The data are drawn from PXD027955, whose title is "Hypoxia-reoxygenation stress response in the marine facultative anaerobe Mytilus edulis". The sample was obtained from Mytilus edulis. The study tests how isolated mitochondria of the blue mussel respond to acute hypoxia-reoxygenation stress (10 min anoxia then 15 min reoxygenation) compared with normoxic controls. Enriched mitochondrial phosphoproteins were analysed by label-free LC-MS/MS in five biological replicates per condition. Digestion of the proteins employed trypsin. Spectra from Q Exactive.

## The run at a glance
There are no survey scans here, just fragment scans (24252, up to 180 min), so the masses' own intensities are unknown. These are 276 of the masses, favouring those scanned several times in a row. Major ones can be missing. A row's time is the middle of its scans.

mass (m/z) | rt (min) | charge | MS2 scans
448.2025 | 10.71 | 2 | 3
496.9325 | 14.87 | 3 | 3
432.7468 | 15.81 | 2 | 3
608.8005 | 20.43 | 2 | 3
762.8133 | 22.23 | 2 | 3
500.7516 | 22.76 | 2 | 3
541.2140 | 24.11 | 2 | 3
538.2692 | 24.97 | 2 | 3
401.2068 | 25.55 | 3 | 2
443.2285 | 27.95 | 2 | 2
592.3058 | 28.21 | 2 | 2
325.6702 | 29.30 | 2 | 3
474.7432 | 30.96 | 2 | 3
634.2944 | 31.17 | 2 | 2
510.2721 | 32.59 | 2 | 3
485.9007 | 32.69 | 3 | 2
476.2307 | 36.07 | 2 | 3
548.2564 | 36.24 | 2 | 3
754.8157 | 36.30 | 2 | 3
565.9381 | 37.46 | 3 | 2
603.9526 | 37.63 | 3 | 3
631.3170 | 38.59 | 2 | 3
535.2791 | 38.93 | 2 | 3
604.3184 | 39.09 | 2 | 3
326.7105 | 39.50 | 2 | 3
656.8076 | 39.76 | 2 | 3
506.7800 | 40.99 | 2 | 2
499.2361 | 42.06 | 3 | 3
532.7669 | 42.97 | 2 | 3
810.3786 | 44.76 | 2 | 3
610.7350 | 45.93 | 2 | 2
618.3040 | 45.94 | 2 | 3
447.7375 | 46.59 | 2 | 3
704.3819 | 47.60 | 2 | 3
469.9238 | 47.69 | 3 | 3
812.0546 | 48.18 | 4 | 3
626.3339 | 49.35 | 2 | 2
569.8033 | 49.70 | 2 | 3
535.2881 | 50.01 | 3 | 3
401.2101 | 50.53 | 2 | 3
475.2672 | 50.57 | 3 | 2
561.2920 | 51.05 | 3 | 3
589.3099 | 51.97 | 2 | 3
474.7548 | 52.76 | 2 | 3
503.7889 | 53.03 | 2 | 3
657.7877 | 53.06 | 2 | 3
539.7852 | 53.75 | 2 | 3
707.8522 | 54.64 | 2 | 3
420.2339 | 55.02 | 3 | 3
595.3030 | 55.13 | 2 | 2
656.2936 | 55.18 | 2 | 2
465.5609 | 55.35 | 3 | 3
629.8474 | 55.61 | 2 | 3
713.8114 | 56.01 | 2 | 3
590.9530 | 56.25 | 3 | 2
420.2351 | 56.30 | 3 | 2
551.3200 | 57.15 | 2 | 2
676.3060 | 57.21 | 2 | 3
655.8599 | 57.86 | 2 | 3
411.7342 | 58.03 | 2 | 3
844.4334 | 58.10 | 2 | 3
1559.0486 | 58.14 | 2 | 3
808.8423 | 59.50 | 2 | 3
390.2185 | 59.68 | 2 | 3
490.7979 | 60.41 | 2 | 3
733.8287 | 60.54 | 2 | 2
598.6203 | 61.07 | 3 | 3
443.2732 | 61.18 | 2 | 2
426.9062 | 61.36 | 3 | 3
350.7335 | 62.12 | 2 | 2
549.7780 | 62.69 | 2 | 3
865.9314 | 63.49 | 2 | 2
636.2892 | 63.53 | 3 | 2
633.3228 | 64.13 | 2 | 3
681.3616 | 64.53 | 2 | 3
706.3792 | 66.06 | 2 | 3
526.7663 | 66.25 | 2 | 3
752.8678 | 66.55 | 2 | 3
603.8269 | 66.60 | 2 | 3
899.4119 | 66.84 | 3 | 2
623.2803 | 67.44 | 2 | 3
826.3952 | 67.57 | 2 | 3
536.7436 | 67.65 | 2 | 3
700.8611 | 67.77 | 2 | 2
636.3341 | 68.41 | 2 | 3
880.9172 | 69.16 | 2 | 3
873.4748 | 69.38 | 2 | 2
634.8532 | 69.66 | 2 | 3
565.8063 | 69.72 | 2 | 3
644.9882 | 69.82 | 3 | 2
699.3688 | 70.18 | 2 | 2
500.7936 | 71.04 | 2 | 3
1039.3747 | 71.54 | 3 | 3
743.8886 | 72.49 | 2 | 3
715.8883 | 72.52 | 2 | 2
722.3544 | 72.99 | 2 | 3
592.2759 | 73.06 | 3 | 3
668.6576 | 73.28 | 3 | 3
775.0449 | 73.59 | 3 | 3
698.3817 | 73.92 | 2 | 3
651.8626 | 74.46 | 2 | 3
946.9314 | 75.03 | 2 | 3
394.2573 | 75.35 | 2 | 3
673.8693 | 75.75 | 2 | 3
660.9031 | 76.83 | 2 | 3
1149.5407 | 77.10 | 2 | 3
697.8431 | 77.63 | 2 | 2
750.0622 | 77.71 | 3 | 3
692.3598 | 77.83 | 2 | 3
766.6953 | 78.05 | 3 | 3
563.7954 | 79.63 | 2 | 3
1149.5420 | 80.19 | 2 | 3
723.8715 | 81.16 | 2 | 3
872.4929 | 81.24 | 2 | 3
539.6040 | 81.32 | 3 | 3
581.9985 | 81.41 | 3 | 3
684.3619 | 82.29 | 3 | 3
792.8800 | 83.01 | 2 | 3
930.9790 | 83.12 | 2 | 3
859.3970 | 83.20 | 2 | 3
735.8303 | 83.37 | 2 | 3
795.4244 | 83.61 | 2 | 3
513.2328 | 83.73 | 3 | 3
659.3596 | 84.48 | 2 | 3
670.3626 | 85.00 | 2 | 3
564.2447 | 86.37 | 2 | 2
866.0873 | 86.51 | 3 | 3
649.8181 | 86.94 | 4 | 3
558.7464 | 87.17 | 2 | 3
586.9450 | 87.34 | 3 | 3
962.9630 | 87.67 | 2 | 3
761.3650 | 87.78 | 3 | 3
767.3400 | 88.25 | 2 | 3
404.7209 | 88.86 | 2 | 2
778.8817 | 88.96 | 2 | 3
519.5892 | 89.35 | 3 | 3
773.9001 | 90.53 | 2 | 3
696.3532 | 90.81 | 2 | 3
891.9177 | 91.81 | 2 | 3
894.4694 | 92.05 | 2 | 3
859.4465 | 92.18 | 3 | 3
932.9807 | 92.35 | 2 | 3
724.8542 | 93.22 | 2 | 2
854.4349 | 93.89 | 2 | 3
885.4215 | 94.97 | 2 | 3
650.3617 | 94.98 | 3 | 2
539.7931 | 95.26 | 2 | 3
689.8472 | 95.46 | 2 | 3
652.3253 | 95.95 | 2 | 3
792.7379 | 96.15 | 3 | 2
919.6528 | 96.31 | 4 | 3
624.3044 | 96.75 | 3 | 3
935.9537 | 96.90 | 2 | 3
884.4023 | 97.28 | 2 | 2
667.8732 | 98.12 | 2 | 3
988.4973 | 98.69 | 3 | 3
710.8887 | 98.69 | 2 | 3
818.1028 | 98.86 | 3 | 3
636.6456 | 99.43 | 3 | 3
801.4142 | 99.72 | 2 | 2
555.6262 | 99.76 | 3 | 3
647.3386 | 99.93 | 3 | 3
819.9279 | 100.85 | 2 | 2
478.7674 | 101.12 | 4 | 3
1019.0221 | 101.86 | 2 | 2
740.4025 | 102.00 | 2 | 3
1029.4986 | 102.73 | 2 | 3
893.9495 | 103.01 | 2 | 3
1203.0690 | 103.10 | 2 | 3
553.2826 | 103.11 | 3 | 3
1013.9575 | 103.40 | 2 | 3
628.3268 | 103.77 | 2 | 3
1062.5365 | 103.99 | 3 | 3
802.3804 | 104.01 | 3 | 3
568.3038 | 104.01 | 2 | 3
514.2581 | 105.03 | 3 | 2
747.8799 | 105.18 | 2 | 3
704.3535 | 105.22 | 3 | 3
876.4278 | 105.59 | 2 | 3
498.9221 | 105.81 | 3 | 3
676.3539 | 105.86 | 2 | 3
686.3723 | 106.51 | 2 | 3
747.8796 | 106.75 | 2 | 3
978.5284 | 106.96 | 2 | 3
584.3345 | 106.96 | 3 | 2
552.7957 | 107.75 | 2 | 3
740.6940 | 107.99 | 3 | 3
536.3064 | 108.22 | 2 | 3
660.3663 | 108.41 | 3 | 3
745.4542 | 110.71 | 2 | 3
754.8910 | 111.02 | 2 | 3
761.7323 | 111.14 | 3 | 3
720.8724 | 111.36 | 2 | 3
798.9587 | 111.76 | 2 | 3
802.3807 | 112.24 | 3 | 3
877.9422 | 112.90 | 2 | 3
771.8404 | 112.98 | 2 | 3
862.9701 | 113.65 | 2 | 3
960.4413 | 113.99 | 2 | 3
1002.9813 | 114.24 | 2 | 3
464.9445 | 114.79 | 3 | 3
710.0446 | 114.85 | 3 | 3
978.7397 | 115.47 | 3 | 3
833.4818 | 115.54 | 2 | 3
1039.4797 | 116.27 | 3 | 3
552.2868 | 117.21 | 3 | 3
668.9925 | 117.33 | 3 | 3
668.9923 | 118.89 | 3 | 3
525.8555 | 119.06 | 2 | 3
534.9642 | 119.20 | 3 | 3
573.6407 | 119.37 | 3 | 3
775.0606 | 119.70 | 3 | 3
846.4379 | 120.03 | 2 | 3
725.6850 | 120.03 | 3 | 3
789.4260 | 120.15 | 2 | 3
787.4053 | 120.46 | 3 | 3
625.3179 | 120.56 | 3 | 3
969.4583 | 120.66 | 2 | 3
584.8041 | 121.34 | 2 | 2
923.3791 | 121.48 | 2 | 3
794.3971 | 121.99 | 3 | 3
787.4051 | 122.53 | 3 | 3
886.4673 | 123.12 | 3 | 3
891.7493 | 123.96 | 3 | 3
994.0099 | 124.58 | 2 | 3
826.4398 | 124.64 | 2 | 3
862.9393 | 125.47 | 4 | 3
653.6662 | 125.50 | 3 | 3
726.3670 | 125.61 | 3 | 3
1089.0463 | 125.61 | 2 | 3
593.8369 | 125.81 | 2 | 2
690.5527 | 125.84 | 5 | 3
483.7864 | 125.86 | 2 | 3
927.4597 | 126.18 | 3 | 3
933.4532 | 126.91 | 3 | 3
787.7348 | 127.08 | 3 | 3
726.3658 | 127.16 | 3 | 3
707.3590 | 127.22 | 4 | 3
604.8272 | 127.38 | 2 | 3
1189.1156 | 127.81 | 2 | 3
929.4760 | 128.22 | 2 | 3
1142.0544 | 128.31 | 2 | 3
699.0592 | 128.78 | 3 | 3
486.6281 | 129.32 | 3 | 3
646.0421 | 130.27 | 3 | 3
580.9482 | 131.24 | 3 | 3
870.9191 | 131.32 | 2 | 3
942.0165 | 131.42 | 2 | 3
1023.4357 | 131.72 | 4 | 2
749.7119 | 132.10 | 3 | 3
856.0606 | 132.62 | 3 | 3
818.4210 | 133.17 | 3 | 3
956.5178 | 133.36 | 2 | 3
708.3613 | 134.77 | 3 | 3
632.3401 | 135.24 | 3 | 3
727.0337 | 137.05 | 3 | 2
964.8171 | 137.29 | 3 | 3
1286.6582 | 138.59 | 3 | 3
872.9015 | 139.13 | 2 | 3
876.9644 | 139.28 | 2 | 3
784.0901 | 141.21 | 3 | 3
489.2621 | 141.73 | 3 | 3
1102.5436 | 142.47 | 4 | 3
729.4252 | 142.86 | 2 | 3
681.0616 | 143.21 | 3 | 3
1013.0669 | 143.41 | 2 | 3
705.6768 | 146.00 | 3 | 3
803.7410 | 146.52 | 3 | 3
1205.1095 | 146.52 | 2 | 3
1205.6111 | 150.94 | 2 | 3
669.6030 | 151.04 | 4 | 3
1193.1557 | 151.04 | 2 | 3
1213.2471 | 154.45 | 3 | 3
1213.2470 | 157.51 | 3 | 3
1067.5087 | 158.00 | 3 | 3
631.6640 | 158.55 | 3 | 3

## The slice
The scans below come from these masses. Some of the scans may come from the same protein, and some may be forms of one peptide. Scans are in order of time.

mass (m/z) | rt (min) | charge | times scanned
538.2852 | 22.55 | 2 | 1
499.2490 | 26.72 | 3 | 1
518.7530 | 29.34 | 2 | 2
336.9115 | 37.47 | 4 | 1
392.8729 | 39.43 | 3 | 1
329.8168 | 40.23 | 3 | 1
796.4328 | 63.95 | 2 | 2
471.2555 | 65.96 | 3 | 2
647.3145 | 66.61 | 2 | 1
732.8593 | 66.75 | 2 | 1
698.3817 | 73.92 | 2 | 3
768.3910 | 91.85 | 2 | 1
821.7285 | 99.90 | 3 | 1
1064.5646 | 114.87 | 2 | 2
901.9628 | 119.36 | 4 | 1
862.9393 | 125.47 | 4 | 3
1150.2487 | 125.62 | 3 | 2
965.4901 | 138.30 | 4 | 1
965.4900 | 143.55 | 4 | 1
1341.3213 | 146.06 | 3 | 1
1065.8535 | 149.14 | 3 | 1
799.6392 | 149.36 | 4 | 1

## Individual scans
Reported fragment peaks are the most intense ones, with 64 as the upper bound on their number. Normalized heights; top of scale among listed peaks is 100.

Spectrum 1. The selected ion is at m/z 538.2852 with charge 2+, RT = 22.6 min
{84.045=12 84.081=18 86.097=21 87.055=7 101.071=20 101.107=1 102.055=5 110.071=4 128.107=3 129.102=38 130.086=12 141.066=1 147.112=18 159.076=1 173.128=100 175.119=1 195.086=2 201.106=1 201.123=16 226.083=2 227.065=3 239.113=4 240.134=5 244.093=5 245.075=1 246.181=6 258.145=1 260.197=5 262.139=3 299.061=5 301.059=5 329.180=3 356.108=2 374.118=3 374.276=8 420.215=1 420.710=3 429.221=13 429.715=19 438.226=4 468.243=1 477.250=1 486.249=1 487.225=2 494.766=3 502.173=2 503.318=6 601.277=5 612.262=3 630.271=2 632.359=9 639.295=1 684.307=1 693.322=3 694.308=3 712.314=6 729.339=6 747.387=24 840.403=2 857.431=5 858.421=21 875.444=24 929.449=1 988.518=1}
Rank 1: SLQDEEKVK
How sure: 99%
Alternatives: n/a
Source protein: NAD-dependent epimerase/dehydratase domain-containing protein (MEDL_32712, A0A8S3SEA7)
Peak identities: {"y1": 147.112, "y2": 246.181, "y3": 374.276, "y4": 503.318, "y5": 632.359, "y6": 747.387, "y7": 875.444, "y7(2+)": 438.226, "y8": 988.518, "y8(2+)": 494.766, "b2": 201.123, "b3": 329.180, "b8": 929.449, "y1-H2O": 129.102, "y1-NH3": 130.086, "y7-H2O": 857.431, "y7-NH3": 858.421, "y7-H2O(2+)": 429.221, "y7-NH3(2+)": 429.715, "y8-NH3(2+)": 486.249, "a2": 173.128, "int. DE-H2O": 227.065, "int. EK-H2O": 240.134, "int. QD": 244.093, "int. DE": 245.075, "int. EK": 258.145, "int. DEE-H2O": 356.108, "int. DEE": 374.118, "int. QDEE": 502.173, "Imm-E-H2O": 84.045, "Imm-K-NH3": 84.081, "Imm-L/I": 86.097, "Imm-Q": 101.071, "Imm-K": 101.107, "Imm-E": 102.055}

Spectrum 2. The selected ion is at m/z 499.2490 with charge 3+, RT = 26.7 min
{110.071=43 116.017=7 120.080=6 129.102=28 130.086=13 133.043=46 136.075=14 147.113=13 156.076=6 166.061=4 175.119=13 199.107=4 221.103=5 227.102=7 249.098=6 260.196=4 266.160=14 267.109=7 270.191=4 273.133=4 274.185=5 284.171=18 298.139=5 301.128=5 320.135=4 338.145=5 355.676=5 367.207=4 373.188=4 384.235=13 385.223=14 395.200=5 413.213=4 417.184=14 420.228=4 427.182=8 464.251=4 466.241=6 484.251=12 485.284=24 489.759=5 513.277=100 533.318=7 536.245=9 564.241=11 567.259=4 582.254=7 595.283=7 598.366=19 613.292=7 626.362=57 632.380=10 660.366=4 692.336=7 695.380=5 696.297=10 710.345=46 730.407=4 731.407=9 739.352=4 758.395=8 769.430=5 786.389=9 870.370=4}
Rank 1: RLNELC[Carbamidomethyl]PEAEHK
How sure: 99%
Alternatives: n/a
Source protein: NAD-dependent epimerase/dehydratase domain-containing protein (MEDL_32712, A0A8S3SEA7)
Peak identities: {"y1": 147.113, "y2": 284.171, "y3": 413.213, "y4": 484.251, "y5": 613.292, "y6": 710.345, "y6(2+)": 355.676, "y7": 870.370, "b2": 270.191, "b3": 384.235, "b4": 513.277, "b5": 626.362, "b6": 786.389, "y1-H2O": 129.102, "y1-NH3": 130.086, "y2-H2O": 266.160, "y3-H2O": 395.200, "y4-H2O": 466.241, "y5-H2O": 595.283, "y6-H2O": 692.336, "y7-NH3(2+)": 427.182, "b3-NH3": 367.207, "a4": 485.284, "a5": 598.366, "a6": 758.395, "int. PE-CO": 199.107, "int. PE": 227.102, "int. EH-H2O": 249.098, "int. EH": 267.109, "int. PEA": 298.139, "int. AEH-H2O": 320.135, "int. AEH": 338.145, "int. PEAEH": 564.241, "Imm-H": 110.071, "Imm-C(cam)": 133.043}

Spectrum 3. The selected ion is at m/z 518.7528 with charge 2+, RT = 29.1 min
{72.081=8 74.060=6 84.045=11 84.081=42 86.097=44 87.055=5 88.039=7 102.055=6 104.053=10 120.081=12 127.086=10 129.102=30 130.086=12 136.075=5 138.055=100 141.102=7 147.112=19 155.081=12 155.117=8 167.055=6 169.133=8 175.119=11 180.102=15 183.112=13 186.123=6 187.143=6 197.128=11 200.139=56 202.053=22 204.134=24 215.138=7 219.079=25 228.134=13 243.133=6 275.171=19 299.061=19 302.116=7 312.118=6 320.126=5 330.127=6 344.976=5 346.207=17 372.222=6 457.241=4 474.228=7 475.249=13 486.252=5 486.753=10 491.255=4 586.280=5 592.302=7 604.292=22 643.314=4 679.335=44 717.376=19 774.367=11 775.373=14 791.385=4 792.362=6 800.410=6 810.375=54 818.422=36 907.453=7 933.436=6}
Rank 1: AM[Oxidation]TLEEAAGK
How sure: 99%
Alternatives: n/a
Source protein: NAD-dependent epimerase/dehydratase domain-containing protein (MEDL_32712, A0A8S3SEA7)
Peak identities: {"y1": 147.112, "y2": 204.134, "y3": 275.171, "y4": 346.207, "y5": 475.249, "y6": 604.292, "y7": 717.376, "y8": 818.422, "b2": 219.079, "b3": 320.126, "y1-H2O": 129.102, "y1-NH3": 130.086, "y2-H2O": 186.123, "y5-H2O": 457.241, "y6-H2O": 586.280, "y8-H2O": 800.410, "y9-H2O(2+)": 474.228, "b2-CH4SO": 155.081, "b3-H2O": 302.116, "prec-CH4SO(2+)": 486.753, "int. EEA-H2O": 312.118, "int. EEA": 330.127, "Imm-T": 74.060, "Imm-E-H2O": 84.045, "Imm-K-NH3": 84.081, "Imm-L/I": 86.097, "Imm-E": 102.055, "Imm-M": 104.053}

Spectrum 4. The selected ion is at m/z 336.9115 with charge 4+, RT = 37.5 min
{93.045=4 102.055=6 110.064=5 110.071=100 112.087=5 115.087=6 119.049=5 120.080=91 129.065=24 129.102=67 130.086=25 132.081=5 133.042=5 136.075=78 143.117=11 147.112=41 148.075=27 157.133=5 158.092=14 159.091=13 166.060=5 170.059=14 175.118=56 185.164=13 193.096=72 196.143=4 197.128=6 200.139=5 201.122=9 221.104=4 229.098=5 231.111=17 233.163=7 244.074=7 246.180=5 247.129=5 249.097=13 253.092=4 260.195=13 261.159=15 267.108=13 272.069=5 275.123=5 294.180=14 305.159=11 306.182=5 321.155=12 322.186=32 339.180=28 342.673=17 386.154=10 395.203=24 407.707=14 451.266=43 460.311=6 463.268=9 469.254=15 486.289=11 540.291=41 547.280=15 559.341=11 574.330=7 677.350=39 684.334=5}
Rank 1: QC[Carbamidomethyl]IEHHAFFR
How sure: 99%
Alternatives: n/a
Source protein: FARP2 (MEDL_32697, A0A8S3SGU1)
Peak identities: {"y1": 175.118, "y2": 322.186, "y3": 469.254, "y4": 540.291, "y5": 677.350, "y5(2+)": 339.180, "y6(2+)": 407.707, "y1-NH3": 158.092, "y2-NH3": 305.159, "b2-NH3": 272.069, "Imm-E": 102.055, "Imm-H": 110.071, "Imm-R-NH3": 112.087, "Imm-F": 120.080, "Imm-C(cam)": 133.042}

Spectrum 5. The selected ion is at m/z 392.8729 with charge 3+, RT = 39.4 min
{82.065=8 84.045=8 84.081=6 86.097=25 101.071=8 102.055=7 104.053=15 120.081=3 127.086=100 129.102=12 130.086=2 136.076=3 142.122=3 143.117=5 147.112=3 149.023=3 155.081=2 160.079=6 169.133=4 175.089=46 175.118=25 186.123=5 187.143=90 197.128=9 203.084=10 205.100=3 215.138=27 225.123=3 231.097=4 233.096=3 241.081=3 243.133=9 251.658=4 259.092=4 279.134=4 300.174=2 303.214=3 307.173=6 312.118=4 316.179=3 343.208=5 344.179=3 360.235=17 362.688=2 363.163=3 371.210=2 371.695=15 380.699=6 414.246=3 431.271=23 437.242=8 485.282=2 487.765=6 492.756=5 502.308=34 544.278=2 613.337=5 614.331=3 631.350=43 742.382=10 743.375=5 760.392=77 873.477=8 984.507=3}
Rank 1: AMTLEEAAGKR
How sure: 99%
Alternatives: n/a
Source protein: NAD-dependent epimerase/dehydratase domain-containing protein (MEDL_32712, A0A8S3SEA7)
Peak identities: {"y1": 175.118, "y2": 303.214, "y3": 360.235, "y4": 431.271, "y5": 502.308, "y5(2+)": 251.658, "y6": 631.350, "y6(2+)": 316.179, "y7": 760.392, "y7(2+)": 380.699, "y8": 873.477, "y8(2+)": 437.242, "y9(2+)": 487.765, "b2": 203.084, "y3-NH3": 343.208, "y4-NH3": 414.246, "y5-NH3": 485.282, "y6-H2O": 613.337, "y6-H2O(2+)": 307.173, "y7-H2O": 742.382, "y7-H2O(2+)": 371.695, "y10-H2O(2+)": 544.278, "a2": 175.089, "int. GK": 186.123, "int. TL-CO": 187.143, "int. TL-H2O": 197.128, "int. MT-CO": 205.100, "int. TL": 215.138, "int. LE-H2O": 225.123, "int. EE-CO": 231.097, "int. MT": 233.096, "int. EE-H2O": 241.081, "int. LE": 243.133, "int. EE": 259.092, "int. TLE": 344.179, "Imm-E-H2O": 84.045, "Imm-K-NH3": 84.081, "Imm-L/I": 86.097, "Imm-E": 102.055, "Imm-M": 104.053}

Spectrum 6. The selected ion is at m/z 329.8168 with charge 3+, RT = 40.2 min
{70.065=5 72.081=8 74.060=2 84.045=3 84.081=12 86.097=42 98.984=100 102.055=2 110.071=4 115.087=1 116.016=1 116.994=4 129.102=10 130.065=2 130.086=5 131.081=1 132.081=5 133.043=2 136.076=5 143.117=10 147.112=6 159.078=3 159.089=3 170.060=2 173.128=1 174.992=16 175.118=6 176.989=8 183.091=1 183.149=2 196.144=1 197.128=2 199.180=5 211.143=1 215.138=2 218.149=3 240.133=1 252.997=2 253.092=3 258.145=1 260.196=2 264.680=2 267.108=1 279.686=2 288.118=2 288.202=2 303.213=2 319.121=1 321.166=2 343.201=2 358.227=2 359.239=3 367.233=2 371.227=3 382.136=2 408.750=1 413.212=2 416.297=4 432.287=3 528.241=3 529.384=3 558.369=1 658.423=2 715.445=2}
Rank 1: C[Carbamidomethyl]WLDHEK
How sure: 98%
Alternatives: n/a
Source protein: FARP2 (MEDL_32697, A0A8S3SGU1)
Peak identities: {"y1": 147.112, "y1(2+)": 74.060, "y3": 413.212, "y4": 528.241, "y5(2+)": 321.166, "y1-H2O": 129.102, "y1-NH3": 130.086, "y2-H2O": 258.145, "a1": 133.043, "a2": 319.121, "int. DHE": 382.136, "Imm-E-H2O": 84.045, "Imm-K-NH3": 84.081, "Imm-L/I": 86.097, "Imm-E": 102.055, "Imm-H": 110.071, "Imm-W": 159.089}

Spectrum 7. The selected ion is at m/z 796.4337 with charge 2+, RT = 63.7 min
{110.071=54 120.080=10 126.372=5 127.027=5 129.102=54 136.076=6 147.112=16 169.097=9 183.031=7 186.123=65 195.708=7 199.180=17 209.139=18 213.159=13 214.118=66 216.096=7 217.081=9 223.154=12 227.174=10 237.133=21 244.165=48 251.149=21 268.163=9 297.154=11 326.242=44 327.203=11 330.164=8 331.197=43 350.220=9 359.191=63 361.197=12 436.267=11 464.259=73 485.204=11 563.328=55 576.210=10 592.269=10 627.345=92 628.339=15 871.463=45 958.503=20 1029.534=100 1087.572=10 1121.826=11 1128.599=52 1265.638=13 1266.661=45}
Rank 1: NVIHVASPFPAQSPK
How sure: 99%
Alternatives: n/a
Source protein: NAD-dependent epimerase/dehydratase domain-containing protein (MEDL_32712, A0A8S3SEA7)
Peak identities: {"y1": 147.112, "y2": 244.165, "y3": 331.197, "y6": 627.345, "y8": 871.463, "y9": 958.503, "y10": 1029.534, "y11": 1128.599, "b2": 214.118, "b3": 327.203, "b4": 464.259, "b5": 563.328, "b7(2+)": 361.197, "y1-H2O": 129.102, "a2": 186.123, "a4": 436.267, "int. PA": 169.097, "int. HV-CO": 209.139, "int. VI": 213.159, "int. QS": 216.096, "int. IH-CO": 223.154, "int. HV": 237.133, "int. IH": 251.149, "int. PAQ": 297.154, "int. VIH": 350.220, "Imm-H": 110.071, "Imm-F": 120.080}

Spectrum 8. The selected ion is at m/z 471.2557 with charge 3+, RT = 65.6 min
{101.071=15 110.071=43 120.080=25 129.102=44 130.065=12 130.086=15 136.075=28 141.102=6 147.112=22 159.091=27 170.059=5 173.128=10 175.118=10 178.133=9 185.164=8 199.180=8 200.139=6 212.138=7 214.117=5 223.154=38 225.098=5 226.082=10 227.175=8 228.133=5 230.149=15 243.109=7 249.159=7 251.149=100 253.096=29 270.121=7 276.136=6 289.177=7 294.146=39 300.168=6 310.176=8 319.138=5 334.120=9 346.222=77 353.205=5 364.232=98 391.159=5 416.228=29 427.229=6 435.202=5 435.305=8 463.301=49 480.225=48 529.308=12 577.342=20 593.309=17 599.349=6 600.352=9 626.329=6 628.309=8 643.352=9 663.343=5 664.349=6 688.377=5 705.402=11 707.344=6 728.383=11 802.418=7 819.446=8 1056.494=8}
Rank 1: HLIVNQNIWM[Oxidation]K
How sure: 99%
Alternatives: n/a
Source protein: NAD-dependent epimerase/dehydratase domain-containing protein (MEDL_32712, A0A8S3SEA7)
Peak identities: {"y1": 147.112, "y2": 294.146, "y3": 480.225, "y4": 593.309, "y5": 707.344, "b2": 251.149, "b3": 364.232, "b4": 463.301, "b5": 577.342, "b5(2+)": 289.177, "b6": 705.402, "b6(2+)": 353.205, "b7": 819.446, "y1-H2O": 129.102, "y1-NH3": 130.086, "y2-CH4SO": 230.149, "y2-H2O": 276.136, "y3-CH4SO": 416.228, "y4-CH4SO": 529.308, "y5-CH4SO": 643.352, "b3-H2O": 346.222, "b6-NH3": 688.377, "b7-NH3": 802.418, "a2": 223.154, "a4": 435.305, "int. LI-CO": 199.180, "int. NI-CO": 200.139, "int. VN": 214.117, "int. LI": 227.175, "int. NI": 228.133, "int. NQ": 243.109, "int. IW": 300.168, "int. WM[Oxidation]": 334.120, "Imm-Q": 101.071, "Imm-H": 110.071, "Imm-W": 159.091}

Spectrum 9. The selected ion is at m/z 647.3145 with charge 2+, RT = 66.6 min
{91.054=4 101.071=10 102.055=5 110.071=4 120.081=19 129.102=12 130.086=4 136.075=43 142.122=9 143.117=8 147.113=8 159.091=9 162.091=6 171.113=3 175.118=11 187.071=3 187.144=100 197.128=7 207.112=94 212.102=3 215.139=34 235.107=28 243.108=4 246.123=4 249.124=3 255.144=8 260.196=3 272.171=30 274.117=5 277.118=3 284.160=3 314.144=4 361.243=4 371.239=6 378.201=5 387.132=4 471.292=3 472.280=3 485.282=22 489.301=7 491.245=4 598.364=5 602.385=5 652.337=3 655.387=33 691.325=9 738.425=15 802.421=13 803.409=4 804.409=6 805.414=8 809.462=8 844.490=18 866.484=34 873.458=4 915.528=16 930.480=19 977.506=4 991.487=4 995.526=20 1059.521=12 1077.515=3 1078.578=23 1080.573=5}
Rank 1: SFEGAM[Oxidation]GINVPR
How sure: 99%
Alternatives: n/a
Source protein: UTP--glucose-1-phosphate uridylyltransferase (MEDL_63916, A0A8S3VF90)
Peak identities: {"y1": 175.118, "y2": 272.171, "y3": 371.239, "y4": 485.282, "y5": 598.364, "y6": 655.387, "y7": 802.421, "y8": 873.458, "y9": 930.480, "y10": 1059.521, "b2": 235.107, "y2-NH3": 255.144, "y7-CH4SO": 738.425, "y8-CH4SO": 809.462, "y9-CH4SO": 866.484, "y10-CH4SO": 995.526, "a2": 207.112, "Imm-E": 102.055, "Imm-F": 120.081}
Looks chimeric with: TIYAGNAIQTLK, charge 2, m/z 646.87; its peaks: y1 147.113, b2 215.139, y2 260.196, y3 361.243, b3 378.201, y4 489.301, y5 602.385, y8 844.490, y9 915.528, y10 1078.578

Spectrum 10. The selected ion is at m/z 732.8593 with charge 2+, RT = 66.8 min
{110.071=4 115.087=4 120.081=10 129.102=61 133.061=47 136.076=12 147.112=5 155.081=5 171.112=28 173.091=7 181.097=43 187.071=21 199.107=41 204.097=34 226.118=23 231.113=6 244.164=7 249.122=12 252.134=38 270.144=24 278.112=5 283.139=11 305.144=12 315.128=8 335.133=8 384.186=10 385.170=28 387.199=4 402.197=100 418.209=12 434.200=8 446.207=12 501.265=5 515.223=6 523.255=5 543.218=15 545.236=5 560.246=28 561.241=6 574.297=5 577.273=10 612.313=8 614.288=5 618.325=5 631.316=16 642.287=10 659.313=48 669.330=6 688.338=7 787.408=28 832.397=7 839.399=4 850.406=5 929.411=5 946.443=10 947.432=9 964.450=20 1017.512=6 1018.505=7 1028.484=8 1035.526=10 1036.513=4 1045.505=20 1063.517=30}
Rank 1: EFKPQGYNVPTAN
How sure: 99%
Alternatives: n/a
Source protein: NAD-dependent epimerase/dehydratase domain-containing protein (MEDL_32712, A0A8S3SEA7)
Peak identities: {"y1": 133.061, "y2": 204.097, "y3": 305.144, "y4": 402.197, "y5": 501.265, "b7": 850.406, "b8": 964.450, "b9": 1063.517, "b11(2+)": 631.316, "y2-NH3": 187.071, "y4-H2O": 384.186, "y4-NH3": 385.170, "b3-H2O": 387.199, "b5-H2O": 612.313, "b6-H2O": 669.330, "b7-H2O": 832.397, "b8-H2O": 946.443, "b8-NH3": 947.432, "b9-H2O": 1045.505, "b9-H2O(2+)": 523.255, "a2": 249.122, "a9": 1035.526, "int. TA-H2O": 155.081, "int. PT-CO": 171.112, "int. TA": 173.091, "int. PT-H2O": 181.097, "int. PT": 199.107, "int. PQ": 226.118, "int. PTA-H2O": 252.134, "int. PTA": 270.144, "int. YN": 278.112, "int. PQG": 283.139, "int. GYN": 335.133, "int. GYNV": 434.200, "int. PQGYN": 560.246, "int. PQGYNV": 659.313, "Imm-F": 120.081, "Imm-Y": 136.076}

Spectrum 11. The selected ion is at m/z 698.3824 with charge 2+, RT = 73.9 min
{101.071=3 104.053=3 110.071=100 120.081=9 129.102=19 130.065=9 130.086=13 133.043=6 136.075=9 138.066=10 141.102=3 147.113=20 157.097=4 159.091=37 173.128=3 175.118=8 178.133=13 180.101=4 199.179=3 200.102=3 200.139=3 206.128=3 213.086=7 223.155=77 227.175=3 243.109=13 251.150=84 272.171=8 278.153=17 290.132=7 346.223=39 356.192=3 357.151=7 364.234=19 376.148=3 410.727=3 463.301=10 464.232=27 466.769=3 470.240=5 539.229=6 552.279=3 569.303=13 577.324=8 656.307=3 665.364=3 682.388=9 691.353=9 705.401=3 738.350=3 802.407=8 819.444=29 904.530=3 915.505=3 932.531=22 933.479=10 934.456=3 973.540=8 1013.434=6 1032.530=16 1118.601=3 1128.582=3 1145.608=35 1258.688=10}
Compared with scan 8, this peptide measures about 16.00 Da lighter. Shared peaks include that scan's b2, b3, b4, b6, b7 and y1. Moved by the same mass: that scan's y2 to 278.153, y3 to 464.232, y5 to 691.353.
Rank 1: HLIVNQNIWMK
How sure: 99%
Alternatives: n/a
Source protein: NAD-dependent epimerase/dehydratase domain-containing protein (MEDL_32712, A0A8S3SEA7)
Peak identities: {"y1": 147.113, "y2": 278.153, "y3": 464.232, "y5": 691.353, "y8": 1032.530, "y9": 1145.608, "y10": 1258.688, "b2": 251.150, "b3": 364.234, "b4": 463.301, "b6": 705.401, "b7": 819.444, "b8": 932.531, "b8(2+)": 466.769, "b9": 1118.601, "y1-H2O": 129.102, "y1-NH3": 130.086, "y9-NH3": 1128.582, "b3-H2O": 346.223, "b8-NH3": 915.505, "a2": 223.155, "a8": 904.530, "int. LI-CO": 199.179, "int. LI": 227.175, "int. NQ": 243.109, "int. QNI": 356.192, "int. NQN": 357.151, "Imm-Q": 101.071, "Imm-M": 104.053, "Imm-H": 110.071, "Imm-W": 159.091}

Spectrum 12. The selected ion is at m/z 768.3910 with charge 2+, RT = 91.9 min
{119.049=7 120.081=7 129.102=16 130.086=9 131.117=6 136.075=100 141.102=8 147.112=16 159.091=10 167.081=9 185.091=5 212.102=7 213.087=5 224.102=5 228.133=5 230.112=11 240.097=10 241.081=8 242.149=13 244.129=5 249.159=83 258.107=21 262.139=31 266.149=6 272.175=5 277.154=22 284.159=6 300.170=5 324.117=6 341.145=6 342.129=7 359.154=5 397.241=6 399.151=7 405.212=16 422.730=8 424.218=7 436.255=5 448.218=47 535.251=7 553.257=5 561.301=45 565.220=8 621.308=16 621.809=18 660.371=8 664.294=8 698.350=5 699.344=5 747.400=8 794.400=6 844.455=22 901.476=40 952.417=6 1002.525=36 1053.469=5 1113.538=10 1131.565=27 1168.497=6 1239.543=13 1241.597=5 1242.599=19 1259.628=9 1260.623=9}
Rank 1: YLQETGPSVLWDK
How sure: 99%
Alternatives: n/a
Source protein: UTP--glucose-1-phosphate uridylyltransferase (MEDL_63916, A0A8S3VF90)
Peak identities: {"y1": 147.112, "y2": 262.139, "y3": 448.218, "y4": 561.301, "y5": 660.371, "y6": 747.400, "y7": 844.455, "y7(2+)": 422.730, "y8": 901.476, "y9": 1002.525, "y10": 1131.565, "y11": 1259.628, "b2": 277.154, "b3": 405.212, "y1-H2O": 129.102, "y1-NH3": 130.086, "y2-H2O": 244.129, "y11-NH3": 1242.599, "y11-H2O(2+)": 621.308, "a2": 249.159, "int. PS-H2O": 167.081, "int. PS": 185.091, "int. QE-CO": 230.112, "int. QE-H2O": 240.097, "int. LQ": 242.149, "int. QE": 258.107, "int. PSV-H2O": 266.149, "int. LW-CO": 272.175, "int. PSV": 284.159, "int. LW": 300.170, "int. QET-H2O": 341.145, "int. QET": 359.154, "int. PSVL": 397.241, "int. PSVLWD": 698.350, "Imm-Y": 136.075, "Imm-W": 159.091, "y11-H2O(2+) iso1": 621.809, "y11 iso1": 1260.623}

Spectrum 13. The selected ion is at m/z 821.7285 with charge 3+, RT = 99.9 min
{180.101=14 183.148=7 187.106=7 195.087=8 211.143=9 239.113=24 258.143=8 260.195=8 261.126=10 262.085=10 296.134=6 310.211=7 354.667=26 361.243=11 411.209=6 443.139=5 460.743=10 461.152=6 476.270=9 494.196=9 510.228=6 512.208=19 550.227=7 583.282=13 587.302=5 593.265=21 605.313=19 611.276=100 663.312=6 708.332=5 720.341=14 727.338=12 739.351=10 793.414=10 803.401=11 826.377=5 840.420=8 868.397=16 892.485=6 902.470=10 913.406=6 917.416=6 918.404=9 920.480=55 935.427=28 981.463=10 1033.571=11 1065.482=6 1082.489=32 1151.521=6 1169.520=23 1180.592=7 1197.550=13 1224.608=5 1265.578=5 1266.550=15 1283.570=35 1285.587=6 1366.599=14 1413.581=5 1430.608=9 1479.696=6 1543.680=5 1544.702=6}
Rank 1: THGTDVPLVLM[Oxidation]NSFNTDEDTLK
How sure: 99%
Alternatives: n/a
Source protein: UTP--glucose-1-phosphate uridylyltransferase (MEDL_63916, A0A8S3VF90)
Peak identities: {"y2": 260.195, "y3": 361.243, "y4": 476.270, "y5": 605.313, "y6": 720.341, "y8": 935.427, "y9": 1082.489, "y10": 1169.520, "y11": 1283.570, "y12": 1430.608, "y13": 1543.680, "b2": 239.113, "b3": 296.134, "b5": 512.208, "b6": 611.276, "b7": 708.332, "b7(2+)": 354.667, "b8(2+)": 411.209, "b9": 920.480, "b9(2+)": 460.743, "b10": 1033.571, "b11": 1180.592, "y5-H2O": 587.302, "y8-H2O": 917.416, "y8-NH3": 918.404, "y10-H2O": 1151.521, "y11-NH3": 1266.550, "y12-CH4SO": 1366.599, "y12-NH3": 1413.581, "y13-CH4SO": 1479.696, "b5-H2O": 494.196, "b6-H2O": 593.265, "b8-H2O": 803.401, "b9-H2O": 902.470, "a6": 583.282, "a9": 892.485, "int. PL-CO": 183.148, "int. HG": 195.087, "int. PL": 211.143, "int. LM[Oxidation]": 261.126, "int. M[Oxidation]N": 262.085, "int. VPL": 310.211, "int. TDED": 461.152}

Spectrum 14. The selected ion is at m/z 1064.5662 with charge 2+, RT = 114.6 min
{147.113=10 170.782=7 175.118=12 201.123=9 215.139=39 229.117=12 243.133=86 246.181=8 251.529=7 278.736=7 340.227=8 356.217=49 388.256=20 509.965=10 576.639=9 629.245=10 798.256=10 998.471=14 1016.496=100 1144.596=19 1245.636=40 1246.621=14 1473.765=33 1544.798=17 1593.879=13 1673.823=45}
Rank 1: LEIVEADLTKPESWEAAVK
How sure: 99%
Alternatives: n/a
Source protein: NAD-dependent epimerase/dehydratase domain-containing protein (MEDL_32712, A0A8S3SEA7)
Peak identities: {"y1": 147.113, "y2": 246.181, "y4": 388.256, "y9": 1016.496, "y10": 1144.596, "y11": 1245.636, "y13": 1473.765, "y14": 1544.798, "y15": 1673.823, "b2": 243.133, "b3": 356.217, "a2": 215.139, "int. VE-CO": 201.123, "int. VE": 229.117}

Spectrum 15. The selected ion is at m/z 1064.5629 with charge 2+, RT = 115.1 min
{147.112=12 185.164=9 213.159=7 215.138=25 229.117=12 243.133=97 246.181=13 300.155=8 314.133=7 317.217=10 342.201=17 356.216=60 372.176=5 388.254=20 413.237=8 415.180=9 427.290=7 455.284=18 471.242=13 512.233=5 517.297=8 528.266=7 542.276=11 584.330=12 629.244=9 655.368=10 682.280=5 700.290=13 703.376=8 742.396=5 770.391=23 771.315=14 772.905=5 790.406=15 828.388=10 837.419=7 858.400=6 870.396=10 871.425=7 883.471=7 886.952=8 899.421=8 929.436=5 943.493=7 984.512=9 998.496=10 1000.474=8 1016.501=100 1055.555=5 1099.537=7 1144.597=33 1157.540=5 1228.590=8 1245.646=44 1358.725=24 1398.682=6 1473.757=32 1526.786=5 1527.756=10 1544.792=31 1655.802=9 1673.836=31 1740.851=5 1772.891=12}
The same precursor as scan 14. The peaks in common include scan 14's y2, y4, y9, y10, y11, y13, y14 and y15.
Rank 1: LEIVEADLTKPESWEAAVK
How sure: 99%
Alternatives: n/a
Source protein: NAD-dependent epimerase/dehydratase domain-containing protein (MEDL_32712, A0A8S3SEA7)
Peak identities: {"y1": 147.112, "y2": 246.181, "y3": 317.217, "y4": 388.254, "y5": 517.297, "y6": 703.376, "y7": 790.406, "y9": 1016.501, "y10": 1144.597, "y11": 1245.646, "y12": 1358.725, "y13": 1473.757, "y14": 1544.792, "y14(2+)": 772.905, "y15": 1673.836, "y15(2+)": 837.419, "y16": 1772.891, "y16(2+)": 886.952, "y17(2+)": 943.493, "b2": 243.133, "b3": 356.216, "b4": 455.284, "b5": 584.330, "b6": 655.368, "b7": 770.391, "b8": 883.471, "b9": 984.512, "b15": 1740.851, "y9-H2O": 998.496, "y14-H2O": 1526.786, "y14-NH3": 1527.756, "a2": 215.138, "a4": 427.290, "a7": 742.396, "prec-H2O(2+)": 1055.555, "int. IV-CO": 185.164, "int. IV": 213.159, "int. VE": 229.117, "int. VEA": 300.155, "int. PES": 314.133, "int. EIV": 342.201, "int. IVEA": 413.237, "int. VEAD": 415.180, "int. EIVE": 471.242, "int. PESWEA": 700.290}

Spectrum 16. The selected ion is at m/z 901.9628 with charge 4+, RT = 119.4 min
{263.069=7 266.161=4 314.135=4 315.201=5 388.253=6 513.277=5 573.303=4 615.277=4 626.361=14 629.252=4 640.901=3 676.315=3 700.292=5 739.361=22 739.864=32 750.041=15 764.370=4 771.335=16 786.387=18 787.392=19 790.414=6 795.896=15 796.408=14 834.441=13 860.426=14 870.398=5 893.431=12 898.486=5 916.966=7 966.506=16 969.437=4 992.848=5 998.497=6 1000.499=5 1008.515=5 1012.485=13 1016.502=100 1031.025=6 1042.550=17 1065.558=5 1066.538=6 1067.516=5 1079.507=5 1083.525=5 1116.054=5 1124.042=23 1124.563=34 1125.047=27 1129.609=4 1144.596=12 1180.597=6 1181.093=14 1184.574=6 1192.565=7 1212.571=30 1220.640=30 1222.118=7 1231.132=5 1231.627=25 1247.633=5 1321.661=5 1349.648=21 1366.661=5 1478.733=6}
Against scan 14, the neutral mass is about 1476.70 Da heavier. Recurring here: that scan's y4, y9 and y10.
Rank 1: RLNELC[Carbamidomethyl]PEAEHKLEIVEADLTKPESWEAAVK
How sure: 99%
Alternatives: n/a
Source protein: NAD-dependent epimerase/dehydratase domain-containing protein (MEDL_32712, A0A8S3SEA7)
Peak identities: {"y4": 388.253, "y7": 790.414, "y9": 1016.502, "y10": 1144.596, "b4": 513.277, "b5": 626.361, "b6": 786.387, "b8": 1012.485, "b9": 1083.525, "b10": 1212.571, "b11": 1349.648, "b12(2+)": 739.361, "b13(2+)": 795.896, "b14(2+)": 860.426, "b15(2+)": 916.966, "b16(2+)": 966.506, "b17(2+)": 1031.025, "b18(2+)": 1066.538, "b19(2+)": 1124.042, "b20(2+)": 1180.597, "b20(3+)": 787.392, "b21(2+)": 1231.132, "y9-H2O": 998.497, "b21-H2O(2+)": 1222.118, "a10": 1184.574, "int. HK": 266.161, "int. PES": 314.135, "int. PESWE": 629.252, "int. PESWEA": 700.292, "b12(2+) iso1": 739.864, "b20(2+) iso1": 1181.093}

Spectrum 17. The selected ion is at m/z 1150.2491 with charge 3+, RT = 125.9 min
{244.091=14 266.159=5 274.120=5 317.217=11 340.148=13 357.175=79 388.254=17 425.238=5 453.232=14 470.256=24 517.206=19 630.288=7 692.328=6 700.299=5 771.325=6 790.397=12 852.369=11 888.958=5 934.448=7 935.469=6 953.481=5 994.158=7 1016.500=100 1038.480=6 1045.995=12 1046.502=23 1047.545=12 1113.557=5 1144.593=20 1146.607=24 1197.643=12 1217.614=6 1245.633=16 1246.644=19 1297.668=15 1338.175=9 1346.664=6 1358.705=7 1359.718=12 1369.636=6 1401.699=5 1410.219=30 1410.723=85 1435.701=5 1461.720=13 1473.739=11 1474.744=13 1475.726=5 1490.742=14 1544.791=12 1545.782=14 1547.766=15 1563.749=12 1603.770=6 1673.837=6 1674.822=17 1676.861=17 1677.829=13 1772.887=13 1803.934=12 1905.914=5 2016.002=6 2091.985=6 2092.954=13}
Compared with scan 16, this peptide measures about 156.10 Da lighter. Shared peaks include that scan's y4, y7, y9 and y10. Shifted by that mass, divided by the ion's charge: that scan's b4 to 357.175 (b3 here), b5 to 470.256 (b4 here), b6 to 630.288 (b5 here), b19(2+) to 1045.995 (b18(2+) here).
Rank 1: LNELC[Carbamidomethyl]PEAEHKLEIVEADLTKPESWEAAVK
How sure: 99%
Alternatives: n/a
Source protein: NAD-dependent epimerase/dehydratase domain-containing protein (MEDL_32712, A0A8S3SEA7)
Peak identities: {"y3": 317.217, "y4": 388.254, "y7": 790.397, "y9": 1016.500, "y10": 1144.593, "y11": 1245.633, "y12": 1358.705, "y13": 1473.739, "y14": 1544.791, "y15": 1673.837, "y16": 1772.887, "y25(2+)": 1410.219, "b3": 357.175, "b4": 470.256, "b5": 630.288, "b13": 1563.749, "b14": 1676.861, "b18(2+)": 1045.995, "y25-NH3(2+)": 1401.699, "b3-NH3": 340.148, "b4-NH3": 453.232, "int. NE": 244.091, "int. HK": 266.159, "int. LC[Carbamidomethyl]": 274.120, "int. NELC[Carbamidomethyl]": 517.206, "int. PEAEHK": 692.328, "b18(2+) iso1": 1046.502, "y11 iso1": 1246.644, "y25(2+) iso1": 1410.723, "y13 iso1": 1474.744, "y14 iso1": 1545.782}

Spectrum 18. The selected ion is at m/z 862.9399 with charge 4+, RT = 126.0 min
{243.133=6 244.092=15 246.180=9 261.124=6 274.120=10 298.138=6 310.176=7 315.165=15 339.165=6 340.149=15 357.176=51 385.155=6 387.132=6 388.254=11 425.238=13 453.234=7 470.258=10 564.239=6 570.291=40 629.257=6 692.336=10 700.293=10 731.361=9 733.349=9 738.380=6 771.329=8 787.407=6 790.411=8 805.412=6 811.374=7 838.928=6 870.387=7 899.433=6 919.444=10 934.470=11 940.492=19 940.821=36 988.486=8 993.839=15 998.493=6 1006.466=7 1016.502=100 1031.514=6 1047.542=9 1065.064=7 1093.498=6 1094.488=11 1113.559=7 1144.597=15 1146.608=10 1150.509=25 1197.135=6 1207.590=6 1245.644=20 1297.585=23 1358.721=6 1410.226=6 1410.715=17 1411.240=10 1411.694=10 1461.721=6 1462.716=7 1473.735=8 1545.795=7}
Same neutral mass as scan 17, at another charge and at about the same time. The peaks in common include that scan's y4, y7, y9, y10, y11, y12, y13 and y25(2+).
Rank 1: LNELC[Carbamidomethyl]PEAEHKLEIVEADLTKPESWEAAVK
How sure: 90%
Alternatives: n/a
Source protein: NAD-dependent epimerase/dehydratase domain-containing protein (MEDL_32712, A0A8S3SEA7)
Peak identities: {"y2": 246.180, "y4": 388.254, "y7": 790.411, "y8": 919.444, "y9": 1016.502, "y10": 1144.597, "y11": 1245.644, "y12": 1358.721, "y13": 1473.735, "y21(2+)": 1197.135, "y25(2+)": 1410.226, "y25(3+)": 940.492, "y26(3+)": 993.839, "y27(3+)": 1031.514, "b3": 357.176, "b4": 470.258, "b14(2+)": 838.928, "b17(2+)": 988.486, "y9-H2O": 998.493, "b3-H2O": 339.165, "b3-NH3": 340.149, "b4-NH3": 453.234, "int. EL": 243.133, "int. NE": 244.092, "int. LC[Carbamidomethyl]": 274.120, "int. PEA": 298.138, "int. C[Carbamidomethyl]PE": 387.132, "int. PEAEH": 564.239, "int. PESWE": 629.257, "int. PEAEHK": 692.336, "int. PESWEA": 700.293, "y25(3+) iso1": 940.821, "y25(2+) iso1": 1410.715}

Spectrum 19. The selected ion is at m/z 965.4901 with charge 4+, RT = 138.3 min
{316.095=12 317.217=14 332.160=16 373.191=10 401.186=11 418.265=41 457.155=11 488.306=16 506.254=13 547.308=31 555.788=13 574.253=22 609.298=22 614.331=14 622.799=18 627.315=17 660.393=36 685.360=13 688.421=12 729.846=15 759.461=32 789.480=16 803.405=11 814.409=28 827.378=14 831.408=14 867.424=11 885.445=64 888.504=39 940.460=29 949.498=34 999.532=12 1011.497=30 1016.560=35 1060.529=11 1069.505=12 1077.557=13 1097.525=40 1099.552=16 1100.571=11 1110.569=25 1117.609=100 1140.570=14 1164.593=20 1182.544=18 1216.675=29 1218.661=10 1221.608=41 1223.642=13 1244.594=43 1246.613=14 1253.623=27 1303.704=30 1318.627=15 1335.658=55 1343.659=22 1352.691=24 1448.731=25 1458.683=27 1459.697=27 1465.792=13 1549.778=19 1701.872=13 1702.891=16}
Rank 1: ELPDEDKIELAVIN[Deamidated]PAYVM[Oxidation]GPVINGSQC[Carbamidomethyl]TSLEIVK
How sure: 70%
Alternatives: ELPDEDKIELAVINPAYVM[Oxidation]GPVINGSQC[Carbamidomethyl]TSLEIVK as its M+1 isotope (prob. 20%)
The 1 Da shift has two readings: isotope or deamidation.
Source protein: NAD-dependent epimerase/dehydratase domain-containing protein (MEDL_32712, A0A8S3SEA7)
Peak identities for the first candidate: {"y4": 488.306, "y6": 688.421, "y7": 789.480, "y8": 949.498, "y9": 1077.557, "y10": 1164.593, "y11": 1221.608, "y12": 1335.658, "y13": 1448.731, "y16": 1701.872, "y31(2+)": 1702.891, "b7": 827.378, "b8": 940.460, "b9": 1069.505, "b11": 1253.623, "b11(2+)": 627.315, "b12": 1352.691, "b13": 1465.792, "y9-NH3": 1060.529, "y12-NH3": 1318.627, "y15-NH3(2+)": 814.409, "int. PAY": 332.160, "int. VM[Oxidation]GP": 401.186, "int. PDED": 457.155}

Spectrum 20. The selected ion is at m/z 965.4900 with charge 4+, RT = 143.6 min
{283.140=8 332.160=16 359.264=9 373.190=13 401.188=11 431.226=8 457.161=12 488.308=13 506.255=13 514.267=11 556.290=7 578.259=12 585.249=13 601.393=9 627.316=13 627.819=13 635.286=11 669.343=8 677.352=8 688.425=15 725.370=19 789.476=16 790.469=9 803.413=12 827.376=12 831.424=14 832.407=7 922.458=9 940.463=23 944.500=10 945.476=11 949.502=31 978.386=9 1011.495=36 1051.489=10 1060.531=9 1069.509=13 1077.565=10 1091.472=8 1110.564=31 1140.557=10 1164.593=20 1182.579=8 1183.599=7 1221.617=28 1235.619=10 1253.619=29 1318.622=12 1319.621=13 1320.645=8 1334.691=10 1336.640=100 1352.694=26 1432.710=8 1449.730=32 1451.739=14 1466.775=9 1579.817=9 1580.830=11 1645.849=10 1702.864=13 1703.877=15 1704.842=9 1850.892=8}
Rank 1: ELPDEDKIELAVINPAYVM[Oxidation]GPVIN[Deamidated]GSQC[Carbamidomethyl]TSLEIVK
How sure: 95%
Alternatives: n/a
Source protein: NAD-dependent epimerase/dehydratase domain-containing protein (MEDL_32712, A0A8S3SEA7)
Peak identities: {"y3": 359.264, "y4": 488.308, "y5": 601.393, "y6": 688.425, "y7": 789.476, "y8": 949.502, "y9": 1077.565, "y10": 1164.593, "y11": 1221.617, "y12": 1336.640, "y13": 1449.730, "y13(2+)": 725.370, "y15": 1645.849, "y16": 1702.864, "y21(2+)": 1140.557, "y29(2+)": 1580.830, "b7": 827.376, "b8": 940.463, "b9": 1069.509, "b10": 1182.579, "b11": 1253.619, "b11(2+)": 627.316, "b12": 1352.694, "b14": 1579.817, "y9-NH3": 1060.531, "y12-H2O": 1318.622, "y12-NH3": 1319.621, "y13-NH3": 1432.710, "y27-NH3(2+)": 1451.739, "b8-H2O": 922.458, "b9-H2O": 1051.489, "b11-H2O": 1235.619, "b12-H2O": 1334.691, "int. NPA": 283.140, "int. PAY": 332.160, "int. VM[Oxidation]GP": 401.188, "int. PAYV": 431.226, "int. PDEDK": 585.249, "int. PAYVM[Oxidation]G": 635.286, "b11(2+) iso1": 627.819, "y16 iso1": 1703.877}

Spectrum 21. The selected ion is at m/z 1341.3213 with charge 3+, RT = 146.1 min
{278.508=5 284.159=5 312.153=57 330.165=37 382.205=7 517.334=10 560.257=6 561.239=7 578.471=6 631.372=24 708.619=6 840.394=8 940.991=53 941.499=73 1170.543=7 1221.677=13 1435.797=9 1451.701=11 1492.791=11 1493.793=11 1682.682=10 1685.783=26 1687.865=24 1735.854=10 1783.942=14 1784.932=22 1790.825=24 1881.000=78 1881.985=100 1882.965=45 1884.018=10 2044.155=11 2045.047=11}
Rank 1: ESLLPIGNSFTSDNTESWYPPGHGDVYQSLVNSGLLK
How sure: 60%
Alternatives: n/a
Source protein: UTP--glucose-1-phosphate uridylyltransferase (MEDL_63916, A0A8S3VF90), if the peptide is right
Peak identities: {"y5": 517.334, "y6": 631.372, "y11": 1221.677, "y13": 1435.797, "y14": 1492.791, "y17": 1783.942, "y18": 1881.000, "y18(2+)": 940.991, "b3": 330.165, "b3-H2O": 312.153, "int. PIGN": 382.205, "int. PPGHGD": 561.239, "y18(2+) iso1": 941.499, "y14 iso1": 1493.793, "y17 iso1": 1784.932}

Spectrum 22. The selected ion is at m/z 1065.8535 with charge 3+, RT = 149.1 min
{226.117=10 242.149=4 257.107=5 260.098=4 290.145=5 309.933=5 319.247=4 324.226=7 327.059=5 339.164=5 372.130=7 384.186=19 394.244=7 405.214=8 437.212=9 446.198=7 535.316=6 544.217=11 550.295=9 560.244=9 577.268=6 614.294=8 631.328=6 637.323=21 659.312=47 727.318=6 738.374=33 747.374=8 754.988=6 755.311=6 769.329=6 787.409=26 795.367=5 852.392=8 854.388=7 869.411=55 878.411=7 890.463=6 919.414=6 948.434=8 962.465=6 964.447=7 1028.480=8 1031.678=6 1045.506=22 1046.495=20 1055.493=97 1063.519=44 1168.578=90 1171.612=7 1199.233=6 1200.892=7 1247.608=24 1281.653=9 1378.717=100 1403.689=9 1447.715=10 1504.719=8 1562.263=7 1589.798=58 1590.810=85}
Rank 1: EFKPQGYNVPTANC[Carbamidomethyl]PNPILWMTSLFDR
How sure: 99%
Alternatives: n/a
Source protein: NAD-dependent epimerase/dehydratase domain-containing protein (MEDL_32712, A0A8S3SEA7)
Peak identities: {"y2": 290.145, "y3": 437.212, "y4": 550.295, "y5": 637.323, "y6": 738.374, "y7": 869.411, "y8": 1055.493, "y9": 1168.578, "y10": 1281.653, "y11": 1378.717, "y13": 1589.798, "b3": 405.214, "b8": 964.447, "b9": 1063.519, "b15(2+)": 852.392, "b9-H2O": 1045.506, "b9-NH3": 1046.495, "int. PQ": 226.117, "int. PIL": 324.226, "int. NC[Carbamidomethyl]P": 372.130, "int. PTAN": 384.186, "int. PQGY": 446.198, "int. PTANC[Carbamidomethyl]": 544.217, "int. PQGYN": 560.244, "int. PQGYNV": 659.312, "y13 iso1": 1590.810}

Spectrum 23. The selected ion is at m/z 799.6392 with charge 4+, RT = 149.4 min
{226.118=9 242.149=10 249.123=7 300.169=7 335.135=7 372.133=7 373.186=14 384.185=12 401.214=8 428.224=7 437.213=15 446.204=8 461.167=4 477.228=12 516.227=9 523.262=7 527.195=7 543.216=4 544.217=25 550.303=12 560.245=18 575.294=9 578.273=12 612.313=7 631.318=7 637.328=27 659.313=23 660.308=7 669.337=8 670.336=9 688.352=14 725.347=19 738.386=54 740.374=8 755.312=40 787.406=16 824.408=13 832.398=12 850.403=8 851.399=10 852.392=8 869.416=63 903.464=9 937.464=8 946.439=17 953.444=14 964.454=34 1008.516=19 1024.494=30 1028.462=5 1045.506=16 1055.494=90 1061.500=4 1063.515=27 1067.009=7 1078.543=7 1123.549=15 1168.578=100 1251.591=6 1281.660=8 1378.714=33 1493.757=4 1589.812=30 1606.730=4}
Same neutral mass as scan 22, at another charge and at about the same time. The peaks in common include scan 22's y5, y6, y7, y8, y9, y10, y11 and y13.
Rank 1: EFKPQGYNVPTANC[Carbamidomethyl]PNPILWMTSLFDR
How sure: 99%
Alternatives: n/a
Source protein: NAD-dependent epimerase/dehydratase domain-containing protein (MEDL_32712, A0A8S3SEA7)
Peak identities: {"y3": 437.213, "y4": 550.303, "y5": 637.328, "y6": 738.386, "y7": 869.416, "y8": 1055.494, "y9": 1168.578, "y10": 1281.660, "y11": 1378.714, "y13": 1589.812, "y18(2+)": 1067.009, "b7": 850.403, "b8": 964.454, "b9": 1063.515, "b11(2+)": 631.318, "b14": 1606.730, "b15(2+)": 852.392, "y7-H2O": 851.399, "b5-H2O": 612.313, "b6-H2O": 669.337, "b7-H2O": 832.398, "b8-H2O": 946.439, "b9-H2O": 1045.506, "b9-H2O(2+)": 523.262, "a2": 249.123, "int. PQ": 226.118, "int. LW": 300.169, "int. GYN": 335.135, "int. NC[Carbamidomethyl]P": 372.133, "int. PTAN": 384.185, "int. PQGY": 446.204, "int. PTANC[Carbamidomethyl]": 544.217, "int. PQGYN": 560.245, "int. PQGYNV": 659.313}

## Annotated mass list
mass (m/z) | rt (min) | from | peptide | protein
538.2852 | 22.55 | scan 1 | SLQDEEKVK | NAD-dependent epimerase/dehydratase domain-containing protein (A0A8S3SEA7)
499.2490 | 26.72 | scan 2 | RLNELC[Carbamidomethyl]PEAEHK | NAD-dependent epimerase/dehydratase domain-containing protein (A0A8S3SEA7)
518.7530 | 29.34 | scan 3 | AM[Oxidation]TLEEAAGK | NAD-dependent epimerase/dehydratase domain-containing protein (A0A8S3SEA7)
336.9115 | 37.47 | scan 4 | QC[Carbamidomethyl]IEHHAFFR | FARP2 (A0A8S3SGU1)
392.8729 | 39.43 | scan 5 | AMTLEEAAGKR | NAD-dependent epimerase/dehydratase domain-containing protein (A0A8S3SEA7)
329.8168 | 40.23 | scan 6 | C[Carbamidomethyl]WLDHEK | FARP2 (A0A8S3SGU1)
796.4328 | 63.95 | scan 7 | NVIHVASPFPAQSPK | NAD-dependent epimerase/dehydratase domain-containing protein (A0A8S3SEA7)
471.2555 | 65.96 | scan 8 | HLIVNQNIWM[Oxidation]K | NAD-dependent epimerase/dehydratase domain-containing protein (A0A8S3SEA7)
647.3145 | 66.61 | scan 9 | SFEGAM[Oxidation]GINVPR | UTP--glucose-1-phosphate uridylyltransferase (A0A8S3VF90)
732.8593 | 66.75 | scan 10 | EFKPQGYNVPTAN | NAD-dependent epimerase/dehydratase domain-containing protein (A0A8S3SEA7)
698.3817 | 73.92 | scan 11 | HLIVNQNIWMK | NAD-dependent epimerase/dehydratase domain-containing protein (A0A8S3SEA7)
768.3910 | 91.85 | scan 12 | YLQETGPSVLWDK | UTP--glucose-1-phosphate uridylyltransferase (A0A8S3VF90)
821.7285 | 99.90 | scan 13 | THGTDVPLVLM[Oxidation]NSFNTDEDTLK | UTP--glucose-1-phosphate uridylyltransferase (A0A8S3VF90)
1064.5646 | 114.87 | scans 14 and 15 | LEIVEADLTKPESWEAAVK | NAD-dependent epimerase/dehydratase domain-containing protein (A0A8S3SEA7)
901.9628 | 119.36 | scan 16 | RLNELC[Carbamidomethyl]PEAEHKLEIVEADLTKPESWEAAVK | NAD-dependent epimerase/dehydratase domain-containing protein (A0A8S3SEA7)
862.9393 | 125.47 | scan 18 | LNELC[Carbamidomethyl]PEAEHKLEIVEADLTKPESWEAAVK | NAD-dependent epimerase/dehydratase domain-containing protein (A0A8S3SEA7)
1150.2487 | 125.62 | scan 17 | LNELC[Carbamidomethyl]PEAEHKLEIVEADLTKPESWEAAVK | NAD-dependent epimerase/dehydratase domain-containing protein (A0A8S3SEA7)
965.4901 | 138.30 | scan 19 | ELPDEDKIELAVIN[Deamidated]PAYVM[Oxidation]GPVINGSQC[Carbamidomethyl]TSLEIVK (uncertain) | NAD-dependent epimerase/dehydratase domain-containing protein (A0A8S3SEA7)
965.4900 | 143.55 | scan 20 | ELPDEDKIELAVINPAYVM[Oxidation]GPVIN[Deamidated]GSQC[Carbamidomethyl]TSLEIVK | NAD-dependent epimerase/dehydratase domain-containing protein (A0A8S3SEA7)
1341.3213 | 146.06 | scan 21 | ESLLPIGNSFTSDNTESWYPPGHGDVYQSLVNSGLLK (uncertain) | UTP--glucose-1-phosphate uridylyltransferase (A0A8S3VF90), if the peptide is right
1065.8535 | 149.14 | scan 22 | EFKPQGYNVPTANC[Carbamidomethyl]PNPILWMTSLFDR | NAD-dependent epimerase/dehydratase domain-containing protein (A0A8S3SEA7)
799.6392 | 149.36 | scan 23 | EFKPQGYNVPTANC[Carbamidomethyl]PNPILWMTSLFDR | NAD-dependent epimerase/dehydratase domain-containing protein (A0A8S3SEA7)

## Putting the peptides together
- Scans 1, 2, 3, 5, 7, 8, 10, 11, 14, 15, 16, 17, 18, 19, 20, 22 and 23: 12 peptides of NAD-dependent epimerase/dehydratase domain-containing protein (MEDL_32712, A0A8S3SEA7). These scans cover residues 40-79, 83-97, 181-215, 245-266 and 275-301 of its 450 residues.
- Scans 4 and 6: 2 peptides of FARP2 (MEDL_32697, A0A8S3SGU1). These scans cover residues 57-63 and 274-283 of its 1288 residues.
- Scans 9, 12 and 13: 3 peptides of UTP--glucose-1-phosphate uridylyltransferase (MEDL_63916, A0A8S3VF90). These scans cover residues 73-85, 98-119 and 320-331 of its 450 residues. Scan 21 may belong here too.